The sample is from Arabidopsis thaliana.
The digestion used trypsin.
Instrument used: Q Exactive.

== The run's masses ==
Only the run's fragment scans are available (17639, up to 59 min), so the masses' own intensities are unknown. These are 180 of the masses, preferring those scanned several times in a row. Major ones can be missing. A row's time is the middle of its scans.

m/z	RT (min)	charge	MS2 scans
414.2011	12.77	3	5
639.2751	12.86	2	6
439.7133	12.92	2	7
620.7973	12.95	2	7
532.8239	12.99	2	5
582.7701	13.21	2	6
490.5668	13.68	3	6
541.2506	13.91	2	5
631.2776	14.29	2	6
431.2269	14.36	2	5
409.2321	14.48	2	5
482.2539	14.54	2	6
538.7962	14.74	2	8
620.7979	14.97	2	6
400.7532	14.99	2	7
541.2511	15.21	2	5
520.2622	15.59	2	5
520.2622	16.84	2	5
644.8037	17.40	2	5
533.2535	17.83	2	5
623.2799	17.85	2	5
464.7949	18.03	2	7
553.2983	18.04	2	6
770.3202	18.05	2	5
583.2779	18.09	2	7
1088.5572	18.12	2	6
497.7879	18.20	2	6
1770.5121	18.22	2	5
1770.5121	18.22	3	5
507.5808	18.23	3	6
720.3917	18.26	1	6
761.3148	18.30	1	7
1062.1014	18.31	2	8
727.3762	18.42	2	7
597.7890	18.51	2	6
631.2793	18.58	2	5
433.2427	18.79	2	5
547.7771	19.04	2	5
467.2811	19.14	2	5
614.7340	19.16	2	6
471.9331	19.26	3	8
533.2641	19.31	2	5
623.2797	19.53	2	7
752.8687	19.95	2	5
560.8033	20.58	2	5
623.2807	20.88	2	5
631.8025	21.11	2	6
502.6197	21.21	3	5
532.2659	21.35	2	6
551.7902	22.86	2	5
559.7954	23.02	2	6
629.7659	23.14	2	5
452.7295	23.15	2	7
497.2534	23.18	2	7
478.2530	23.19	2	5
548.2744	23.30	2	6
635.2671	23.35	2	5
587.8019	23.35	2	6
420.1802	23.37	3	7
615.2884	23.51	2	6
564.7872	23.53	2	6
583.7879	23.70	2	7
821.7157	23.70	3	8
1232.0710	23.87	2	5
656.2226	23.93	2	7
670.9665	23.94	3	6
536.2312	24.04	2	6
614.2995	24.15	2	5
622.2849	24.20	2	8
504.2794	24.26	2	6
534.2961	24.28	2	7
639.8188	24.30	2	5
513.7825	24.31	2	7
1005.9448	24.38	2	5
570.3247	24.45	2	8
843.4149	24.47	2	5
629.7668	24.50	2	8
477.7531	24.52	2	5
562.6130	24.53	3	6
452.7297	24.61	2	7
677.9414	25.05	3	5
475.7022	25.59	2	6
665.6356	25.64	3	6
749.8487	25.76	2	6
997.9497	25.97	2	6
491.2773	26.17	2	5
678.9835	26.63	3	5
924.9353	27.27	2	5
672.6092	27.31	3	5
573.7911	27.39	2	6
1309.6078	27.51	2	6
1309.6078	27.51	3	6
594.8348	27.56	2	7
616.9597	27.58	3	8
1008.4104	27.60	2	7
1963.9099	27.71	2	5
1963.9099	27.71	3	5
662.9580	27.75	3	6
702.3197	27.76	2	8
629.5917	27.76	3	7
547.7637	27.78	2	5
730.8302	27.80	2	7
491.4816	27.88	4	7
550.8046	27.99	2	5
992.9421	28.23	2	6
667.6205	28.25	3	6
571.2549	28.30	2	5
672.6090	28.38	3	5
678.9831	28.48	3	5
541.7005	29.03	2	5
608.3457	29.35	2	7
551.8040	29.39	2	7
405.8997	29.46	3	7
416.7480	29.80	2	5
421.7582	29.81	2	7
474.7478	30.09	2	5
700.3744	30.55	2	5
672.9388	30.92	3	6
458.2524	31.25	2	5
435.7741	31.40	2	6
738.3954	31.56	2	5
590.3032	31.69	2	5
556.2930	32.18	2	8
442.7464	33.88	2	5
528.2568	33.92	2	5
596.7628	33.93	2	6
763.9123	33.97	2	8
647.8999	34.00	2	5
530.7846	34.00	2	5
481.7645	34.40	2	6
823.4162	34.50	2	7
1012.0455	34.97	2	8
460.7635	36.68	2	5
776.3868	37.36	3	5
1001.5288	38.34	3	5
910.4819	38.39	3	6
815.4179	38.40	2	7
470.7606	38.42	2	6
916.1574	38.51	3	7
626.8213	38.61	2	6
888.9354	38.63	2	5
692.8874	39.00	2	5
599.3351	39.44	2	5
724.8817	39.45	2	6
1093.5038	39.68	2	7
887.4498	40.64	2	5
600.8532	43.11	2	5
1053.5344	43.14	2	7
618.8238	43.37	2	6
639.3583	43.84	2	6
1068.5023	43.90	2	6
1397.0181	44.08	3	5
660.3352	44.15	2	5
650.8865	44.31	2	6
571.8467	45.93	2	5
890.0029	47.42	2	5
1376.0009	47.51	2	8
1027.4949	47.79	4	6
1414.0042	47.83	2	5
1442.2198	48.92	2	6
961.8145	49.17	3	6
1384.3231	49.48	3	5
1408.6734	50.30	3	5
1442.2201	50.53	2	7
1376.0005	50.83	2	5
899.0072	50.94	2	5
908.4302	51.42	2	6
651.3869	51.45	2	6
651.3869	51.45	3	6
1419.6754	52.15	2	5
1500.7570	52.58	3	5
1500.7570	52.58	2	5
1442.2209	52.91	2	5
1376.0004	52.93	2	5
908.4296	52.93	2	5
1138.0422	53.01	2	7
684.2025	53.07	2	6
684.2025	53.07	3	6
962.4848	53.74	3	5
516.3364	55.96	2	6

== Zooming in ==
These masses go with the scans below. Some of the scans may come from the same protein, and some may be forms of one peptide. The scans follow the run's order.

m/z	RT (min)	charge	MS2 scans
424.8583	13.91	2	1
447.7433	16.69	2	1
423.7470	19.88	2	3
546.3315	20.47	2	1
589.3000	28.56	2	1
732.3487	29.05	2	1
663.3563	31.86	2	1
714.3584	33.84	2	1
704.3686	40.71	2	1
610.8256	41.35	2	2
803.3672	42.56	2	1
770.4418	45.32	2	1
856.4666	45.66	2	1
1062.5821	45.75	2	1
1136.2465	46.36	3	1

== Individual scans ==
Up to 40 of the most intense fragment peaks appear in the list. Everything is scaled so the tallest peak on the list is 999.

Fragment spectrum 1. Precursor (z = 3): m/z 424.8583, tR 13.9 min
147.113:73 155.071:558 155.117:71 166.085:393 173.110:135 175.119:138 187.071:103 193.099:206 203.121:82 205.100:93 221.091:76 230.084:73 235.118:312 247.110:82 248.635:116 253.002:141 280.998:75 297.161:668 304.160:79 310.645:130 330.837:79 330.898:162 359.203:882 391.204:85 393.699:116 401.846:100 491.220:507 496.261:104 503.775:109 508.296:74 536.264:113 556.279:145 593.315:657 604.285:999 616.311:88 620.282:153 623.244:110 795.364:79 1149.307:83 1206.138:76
ID: AGYGESDPHPSR [0.99]
Source protein: AB hydrolase-1 domain-containing protein (C24_LOCUS11437, A0A5S9X8P0)
Peak labels: 359.203 y3, 297.161 y5++, 593.315 y5, 491.220 y9++, 175.119 y1, 248.635 y4++, 496.261 y4, 795.364 y7

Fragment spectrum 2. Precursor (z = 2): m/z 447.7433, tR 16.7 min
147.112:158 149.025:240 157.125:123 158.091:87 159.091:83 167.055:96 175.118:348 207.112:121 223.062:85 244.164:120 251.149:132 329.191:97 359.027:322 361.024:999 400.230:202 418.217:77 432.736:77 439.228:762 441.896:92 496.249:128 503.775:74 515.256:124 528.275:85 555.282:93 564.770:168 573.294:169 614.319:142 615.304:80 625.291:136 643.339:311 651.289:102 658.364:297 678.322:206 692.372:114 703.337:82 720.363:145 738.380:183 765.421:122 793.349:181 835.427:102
ID: RLESSFR [0.99]
Source protein: SH3 domain-containing protein (TASH3, F4IL68)
Peak labels: 439.228 precursor-NH3++, 175.118 y1, 738.380 y6, 573.294 b5, 720.363 b6, 625.291 y5, 496.249 y4, 692.372 a6, 555.282 b5-H2O, 158.091 y1-NH3, 703.337 b6-NH3

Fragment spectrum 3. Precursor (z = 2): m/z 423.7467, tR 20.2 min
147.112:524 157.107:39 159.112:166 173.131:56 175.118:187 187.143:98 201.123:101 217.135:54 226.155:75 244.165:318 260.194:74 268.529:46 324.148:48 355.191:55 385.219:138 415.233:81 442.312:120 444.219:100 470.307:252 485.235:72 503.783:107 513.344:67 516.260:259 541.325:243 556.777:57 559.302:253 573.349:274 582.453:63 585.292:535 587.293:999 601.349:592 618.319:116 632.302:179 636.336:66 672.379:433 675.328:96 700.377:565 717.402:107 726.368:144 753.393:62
ID: RVEMALK [0.85]
Source protein: Glutathione S-transferase U3 (GSTU3, Q9ZW28) (or a close relative)
Peak labels: 587.293 b5, 700.377 b6, 147.112 y1, 672.379 y6-H2O, 516.260 b4, 559.302 a5, 385.219 b3, 415.233 precursor-NH3++, 260.194 y2

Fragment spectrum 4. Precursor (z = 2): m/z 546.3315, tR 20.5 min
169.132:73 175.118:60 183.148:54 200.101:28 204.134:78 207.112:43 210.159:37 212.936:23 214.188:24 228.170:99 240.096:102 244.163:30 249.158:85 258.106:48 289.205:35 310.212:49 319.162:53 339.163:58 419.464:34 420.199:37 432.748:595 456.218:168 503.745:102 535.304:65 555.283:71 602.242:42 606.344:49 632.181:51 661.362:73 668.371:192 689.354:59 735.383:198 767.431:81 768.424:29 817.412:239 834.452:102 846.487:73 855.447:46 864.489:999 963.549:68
ID: KVPVLVHN[Deamidated]GK [0.98]
Source protein: Glutathione S-transferase U3 (GSTU3, Q9ZW28) (or a close relative)
Peak labels: 864.489 y8, 432.748 y8++, 668.371 y6, 456.218 y4, 228.170 b2, 767.431 y7, 204.134 y2, 661.362 int(PVLVHN[Deamidated]), 555.283 y5, 963.549 y9, 319.162 y3, 310.212 b6-NH3++, 210.159 b2-H2O

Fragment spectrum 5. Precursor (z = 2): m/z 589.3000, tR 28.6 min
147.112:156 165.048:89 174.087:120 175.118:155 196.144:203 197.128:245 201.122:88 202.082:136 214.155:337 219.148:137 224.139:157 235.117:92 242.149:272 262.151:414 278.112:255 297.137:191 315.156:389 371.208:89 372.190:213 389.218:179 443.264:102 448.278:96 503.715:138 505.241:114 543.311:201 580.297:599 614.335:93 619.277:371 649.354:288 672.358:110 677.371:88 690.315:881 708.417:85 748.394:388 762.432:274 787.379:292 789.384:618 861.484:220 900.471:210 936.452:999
ID: QLFVANAGDSR [0.99]
Source protein: Probable protein phosphatase 2C 60 (At4g31860, Q9SZ53)
Peak labels: 936.452 y9, 690.315 y7, 789.384 y8, 580.297 precursor-H2O++, 262.151 y2, 619.277 y6, 214.155 a2, 242.149 b2, 372.190 b3-NH3, 389.218 b3, 224.139 b2-H2O, 175.118 y1, 505.241 y5, 371.208 b3-H2O

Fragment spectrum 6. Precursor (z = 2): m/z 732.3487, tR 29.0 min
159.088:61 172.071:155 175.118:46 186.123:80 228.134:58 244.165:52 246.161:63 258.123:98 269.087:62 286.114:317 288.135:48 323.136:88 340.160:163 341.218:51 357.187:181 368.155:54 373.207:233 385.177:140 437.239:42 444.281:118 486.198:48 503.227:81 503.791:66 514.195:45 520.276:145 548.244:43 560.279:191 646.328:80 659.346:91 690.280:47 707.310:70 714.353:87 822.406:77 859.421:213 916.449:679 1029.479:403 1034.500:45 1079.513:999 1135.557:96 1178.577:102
ID: GNNVYGPNQFPEK [0.99]
Source protein: Trifunctional UDP-glucose 4,6-dehydratase/UDP-4-keto-6-deoxy-D-glucose 3,5-epimerase/UDP-4-keto-L-rhamnose-reductase RHM1 (RHM1, Q9SYM5) (or a close relative)
Peak labels: 1079.513 y9, 916.449 y8, 286.114 b3, 373.207 y3, 859.421 y7, 357.187 a4, 340.160 int(PNQ), 172.071 b2, 520.276 y4, 385.177 b4, 1178.577 y10, 269.087 b3-NH3, 368.155 b4-NH3, 548.244 b5

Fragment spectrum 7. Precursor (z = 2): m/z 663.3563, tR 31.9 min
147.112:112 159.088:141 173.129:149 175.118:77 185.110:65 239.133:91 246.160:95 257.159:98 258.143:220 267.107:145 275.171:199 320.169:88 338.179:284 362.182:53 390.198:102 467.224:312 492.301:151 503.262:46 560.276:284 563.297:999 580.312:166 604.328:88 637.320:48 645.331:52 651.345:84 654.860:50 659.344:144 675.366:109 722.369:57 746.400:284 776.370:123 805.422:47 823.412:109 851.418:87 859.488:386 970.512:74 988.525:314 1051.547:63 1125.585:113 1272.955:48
ID: SIHELAATLDQK [0.99]
Source protein: SH3 domain-containing protein (TASH3, F4IL68)
Peak labels: 563.297 y10++, 859.488 y8, 988.525 y9, 467.224 b4, 338.179 b3, 746.400 y7, 258.143 y2-NH3, 275.171 y2, 580.312 b5, 173.129 a2, 267.107 int(HE), 1125.585 y10, 147.112 y1, 675.366 y6, 390.198 y3, 257.159 y2-H2O, 604.328 y5, 320.169 b3-H2O, 651.345 b6, 970.512 y9-H2O, 1051.547 b10, 805.422 b8-H2O

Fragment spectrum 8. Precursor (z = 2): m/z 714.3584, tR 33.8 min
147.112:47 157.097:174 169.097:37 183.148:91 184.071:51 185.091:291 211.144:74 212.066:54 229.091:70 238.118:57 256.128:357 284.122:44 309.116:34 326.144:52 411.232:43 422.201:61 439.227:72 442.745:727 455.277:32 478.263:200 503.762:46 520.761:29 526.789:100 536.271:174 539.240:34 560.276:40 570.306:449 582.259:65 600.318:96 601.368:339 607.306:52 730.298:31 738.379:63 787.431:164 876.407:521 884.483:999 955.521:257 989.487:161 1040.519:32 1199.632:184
ID: NNPILPQDPYEK [0.99]
Source protein: a variant or close relative of Glutathione S-transferase U3 (GSTU3, Q9ZW28)
Peak labels: 876.407 y7, 1199.632 y10, 536.271 y4, 989.487 b9, 600.318 y10++, 439.227 b4, 229.091 b2, 422.201 b4-NH3, 212.066 b2-NH3, 326.144 b3, 147.112 y1, 411.232 a4, 309.116 b3-NH3, 730.298 int(PQDPYE)

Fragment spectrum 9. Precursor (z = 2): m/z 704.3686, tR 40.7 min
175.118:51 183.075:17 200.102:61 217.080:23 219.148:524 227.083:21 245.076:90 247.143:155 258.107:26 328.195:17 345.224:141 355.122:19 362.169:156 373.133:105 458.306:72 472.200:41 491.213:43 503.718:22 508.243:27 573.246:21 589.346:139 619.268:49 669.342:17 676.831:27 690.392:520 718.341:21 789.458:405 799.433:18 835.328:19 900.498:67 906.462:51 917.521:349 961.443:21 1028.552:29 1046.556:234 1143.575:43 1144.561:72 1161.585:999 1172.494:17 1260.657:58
ID: FVDEQVTMIGLR [0.99]
Source protein: Glutathione S-transferase U3 (GSTU3, Q9ZW28)
Peak labels: 1161.585 y10, 219.148 a2, 690.392 y6, 789.458 y7, 917.521 y8, 1046.556 y9, 362.169 b3, 247.143 b2, 345.224 y3, 589.346 y5, 373.133 int(DEQ), 245.076 int(DE), 1144.561 y10-NH3, 458.306 y4, 900.498 y8-NH3, 1260.657 y11, 175.118 y1, 619.268 b5, 491.213 b4, 1143.575 y10-H2O, 472.200 int(VDEQ), 1028.552 y9-H2O, 258.107 int(EQ), 217.080 int(DE-CO), 718.341 b6, 355.122 int(DEQ-H2O), 328.195 y3-NH3

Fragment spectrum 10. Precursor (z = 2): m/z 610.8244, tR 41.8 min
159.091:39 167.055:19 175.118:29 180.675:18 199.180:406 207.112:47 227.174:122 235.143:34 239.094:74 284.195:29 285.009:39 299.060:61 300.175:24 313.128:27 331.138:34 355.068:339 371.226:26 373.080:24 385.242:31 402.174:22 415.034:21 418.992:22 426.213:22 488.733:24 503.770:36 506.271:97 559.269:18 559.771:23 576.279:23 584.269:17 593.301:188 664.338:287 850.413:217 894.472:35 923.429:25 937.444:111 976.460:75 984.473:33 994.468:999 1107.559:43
ID: LIGSWASPFSR [0.99]
Source protein: Glutathione S-transferase U3 (GSTU3, Q9ZW28)
Peak labels: 994.468 y9, 199.180 a2, 664.338 y6, 850.413 y7, 593.301 y5, 227.174 b2, 937.444 y8, 506.271 y4, 976.460 y9-H2O, 1107.559 y10, 159.091 imm(W), 331.138 int(GSW), 175.118 y1, 284.195 b3, 313.128 int(GSW-H2O), 371.226 b4, 488.733 y9-H2O++, 576.279 y5-NH3, 402.174 int(GSWA)

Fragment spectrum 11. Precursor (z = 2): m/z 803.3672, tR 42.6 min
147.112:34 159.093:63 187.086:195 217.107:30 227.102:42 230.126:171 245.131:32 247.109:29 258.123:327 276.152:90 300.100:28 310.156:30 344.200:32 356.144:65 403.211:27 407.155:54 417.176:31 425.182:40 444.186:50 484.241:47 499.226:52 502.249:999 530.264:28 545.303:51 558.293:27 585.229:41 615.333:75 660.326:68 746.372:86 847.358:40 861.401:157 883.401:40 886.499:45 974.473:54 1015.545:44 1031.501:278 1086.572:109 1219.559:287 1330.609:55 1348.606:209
ID: AWEGMGIDMIPEEK [0.99]
Source protein: Glutathione S-transferase U3 (GSTU3, Q9ZW28)
Peak labels: 502.249 y4, 258.123 b2, 1219.559 y11, 1031.501 y9, 1348.606 y12, 230.126 a2, 861.401 y7, 276.152 y2, 746.372 y6, 615.333 y5, 356.144 int(PEE), 159.093 imm(W), 1330.609 y12-H2O, 974.473 y8, 444.186 b4, 484.241 y4-H2O, 227.102 int(PE), 147.112 y1, 245.131 int(MI), 417.176 int(MGID)

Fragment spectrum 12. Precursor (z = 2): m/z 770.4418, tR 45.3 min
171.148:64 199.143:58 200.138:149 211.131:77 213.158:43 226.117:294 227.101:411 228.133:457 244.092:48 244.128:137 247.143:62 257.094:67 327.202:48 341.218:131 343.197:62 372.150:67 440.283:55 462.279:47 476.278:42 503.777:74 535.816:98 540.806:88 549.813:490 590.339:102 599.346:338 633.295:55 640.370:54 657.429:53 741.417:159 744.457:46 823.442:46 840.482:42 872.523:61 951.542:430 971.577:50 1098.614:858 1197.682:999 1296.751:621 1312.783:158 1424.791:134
ID: KPVSLDTPLFVVQP [0.99]
Source protein: Biotin carboxyl carrier protein of acetyl-CoA carboxylase 1, chloroplastic (BCCP1, Q42533)
Peak labels: 1197.682 b11, 1098.614 b10, 1296.751 b12, 549.813 b10++, 228.133 int(VQ), 951.542 b9, 227.101 y2-NH3, 599.346 b11++, 226.117 y2-H2O, 741.417 b7, 200.138 int(VQ-CO), 244.128 y2, 590.339 b11-H2O++, 540.806 b10-H2O++, 171.148 int(VV-CO), 343.197 y3, 247.143 int(FV), 199.143 int(VV), 640.370 b6, 327.202 int(VVQ), 476.278 b9++

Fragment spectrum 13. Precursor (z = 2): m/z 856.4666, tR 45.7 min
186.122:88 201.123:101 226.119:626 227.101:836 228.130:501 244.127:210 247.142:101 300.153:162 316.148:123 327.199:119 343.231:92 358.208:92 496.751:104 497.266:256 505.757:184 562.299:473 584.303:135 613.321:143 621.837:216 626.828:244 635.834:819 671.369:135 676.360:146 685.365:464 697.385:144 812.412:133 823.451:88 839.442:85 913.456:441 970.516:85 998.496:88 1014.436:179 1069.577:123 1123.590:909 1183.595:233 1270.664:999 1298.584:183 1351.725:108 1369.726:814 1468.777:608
Against scan 12, the neutral mass is about 172.05 Da heavier. Shared peaks include that scan's y2. Shifted by that mass, divided by the ion's charge: that scan's b6 to 812.412 (b8 here), b7 to 913.456 (b9 here), b9 to 1123.590 (b11 here), b9++ to 562.299 (b11++ here), b10 to 1270.664 (b12 here).
ID: DGKPVSLDTPLFVVQP [0.99]
Source protein: Biotin carboxyl carrier protein of acetyl-CoA carboxylase 1, chloroplastic (BCCP1, Q42533)
Peak labels: 1270.664 b12, 1123.590 b11, 227.101 y2-NH3, 635.834 b12++, 1369.726 b13, 1468.777 b14, 562.299 b11++, 685.365 b13++, 913.456 b9, 497.266 b5, 626.828 b12-H2O++, 244.127 y2, 505.757 b10++, 676.360 b13-H2O++, 697.385 b7, 584.303 b6, 812.412 b8, 316.148 int(SLD), 327.199 int(VVQ), 1351.725 b13-H2O, 496.751 b10-H2O++, 201.123 int(SL), 247.142 int(FV), 358.208 int(PLF), 186.122 int(GK), 998.496 y9-NH3

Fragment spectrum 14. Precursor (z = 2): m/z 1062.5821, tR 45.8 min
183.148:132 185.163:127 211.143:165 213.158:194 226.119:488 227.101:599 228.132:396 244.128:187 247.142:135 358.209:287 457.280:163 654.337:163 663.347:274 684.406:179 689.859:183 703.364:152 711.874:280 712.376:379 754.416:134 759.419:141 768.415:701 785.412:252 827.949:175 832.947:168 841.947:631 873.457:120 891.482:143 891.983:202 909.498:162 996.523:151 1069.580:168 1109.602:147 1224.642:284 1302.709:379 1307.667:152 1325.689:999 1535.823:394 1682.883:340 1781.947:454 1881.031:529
Against scan 13, this peptide measures about 412.23 Da heavier. Shared peaks include that scan's y2. Shifted by that mass: scan 13's b5 to 909.498 (b9 here), b6 to 996.523 (b10 here), b7 to 1109.602 (b11 here), b8 to 1224.642 (b12 here), b9 to 1325.689 (b13 here).
ID: IVAEDGKPVSLDTPLFVVQP [0.99]
Source protein: Biotin carboxyl carrier protein of acetyl-CoA carboxylase 1, chloroplastic (BCCP1, Q42533)
Peak labels: 1325.689 b13, 768.415 b15++, 841.947 b16++, 227.101 y2-NH3, 1881.031 b18, 226.119 y2-H2O, 1781.947 b17, 228.132 int(VQ), 1535.823 b15, 712.376 b14++ 13C, 1682.883 b16, 358.209 int(PLF), 1224.642 b12, 711.874 b14++, 663.347 b13++, 891.983 b17++ 13C, 213.158 b2, 244.128 y2, 684.406 int(PLFVVQ), 832.947 b16-H2O++, 211.143 int(PL), 457.280 int(PLFV), 654.337 b13-H2O++, 909.498 b9, 1307.667 b13-H2O, 703.364 b14-NH3++, 996.523 b10, 1109.602 b11, 891.482 b17++, 247.142 int(FV), 183.148 int(PL-CO), 185.163 a2

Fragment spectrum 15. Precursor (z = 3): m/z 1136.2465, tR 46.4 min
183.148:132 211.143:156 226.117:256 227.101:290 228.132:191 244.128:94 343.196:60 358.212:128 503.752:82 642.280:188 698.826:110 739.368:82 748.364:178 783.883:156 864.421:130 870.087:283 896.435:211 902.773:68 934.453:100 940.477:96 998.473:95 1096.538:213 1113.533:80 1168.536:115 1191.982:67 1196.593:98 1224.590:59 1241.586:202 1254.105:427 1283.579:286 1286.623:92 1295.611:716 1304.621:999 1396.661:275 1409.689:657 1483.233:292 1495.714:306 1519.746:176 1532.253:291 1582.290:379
Relative to scan 14, the neutral mass is about 1282.57 Da heavier. The peaks in common include that scan's y2. Moved by the same mass, divided by the ion's charge: scan 14's b2 to 1495.714 (b14 here), b13++ to 1304.621 (b25++ here), b15++ to 1409.689 (b27++ here), b16++ to 1483.233 (b28++ here).
ID: EIESDHTGTVVDIVAEDGKPVSLDTPLFVVQP [0.90]
Source protein: Biotin carboxyl carrier protein of acetyl-CoA carboxylase 1, chloroplastic (BCCP1, Q42533)
Peak labels: 1304.621 b25++, 1295.611 b25-H2O++, 1409.689 b27++, 1254.105 b24++, 1582.290 b30++, 1495.714 b14, 1483.233 b28++, 227.101 y2-NH3, 1283.579 b12, 1396.661 b13, 226.117 y2-H2O, 1096.538 b21++, 228.132 int(VQ), 642.280 b12++, 748.364 b14++, 211.143 int(PL), 783.883 b15++, 183.148 int(PL-CO), 358.212 int(PLF), 1168.536 b11, 698.826 b13++, 1196.593 b23++, 998.473 b19++, 244.128 y2, 739.368 b14-H2O++, 343.196 y3

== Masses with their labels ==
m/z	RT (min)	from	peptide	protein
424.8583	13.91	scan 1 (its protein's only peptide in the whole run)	AGYGESDPHPSR	AB hydrolase-1 domain-containing protein (A0A5S9X8P0) (rests on one peptide)
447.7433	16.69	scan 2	RLESSFR	TASH3
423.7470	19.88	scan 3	RVEMALK	GSTU3 (or a close relative)
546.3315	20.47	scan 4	KVPVLVHN[Deamidated]GK	GSTU3 (or a close relative)
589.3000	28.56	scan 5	QLFVANAGDSR	At4g31860
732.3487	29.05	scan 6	GNNVYGPNQFPEK	RHM1 (or a close relative)
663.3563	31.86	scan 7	SIHELAATLDQK	TASH3
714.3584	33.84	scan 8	NNPILPQDPYEK	a variant or close relative of GSTU3
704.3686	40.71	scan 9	FVDEQVTMIGLR	GSTU3
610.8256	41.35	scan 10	LIGSWASPFSR	GSTU3
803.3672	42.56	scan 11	AWEGMGIDMIPEEK	GSTU3
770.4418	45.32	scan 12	KPVSLDTPLFVVQP	BCCP1
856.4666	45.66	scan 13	DGKPVSLDTPLFVVQP	BCCP1
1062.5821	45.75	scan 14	IVAEDGKPVSLDTPLFVVQP	BCCP1
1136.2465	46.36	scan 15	EIESDHTGTVVDIVAEDGKPVSLDTPLFVVQP	BCCP1

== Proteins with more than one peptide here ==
- Scans 2 and 7: 2 peptides of SH3 domain-containing protein (TASH3, F4IL68). These scans cover residues 109-120 and 473-479 of its 1198 residues.
- Scans 3, 4, 8, 9, 10 and 11: 6 peptides of Glutathione S-transferase U3 (GSTU3, Q9ZW28) or of its close relatives.
- Scans 12, 13, 14 and 15: 4 peptides of Biotin carboxyl carrier protein of acetyl-CoA carboxylase 1, chloroplastic (BCCP1, Q42533). These scans cover residues 249-280 of its 280 residues.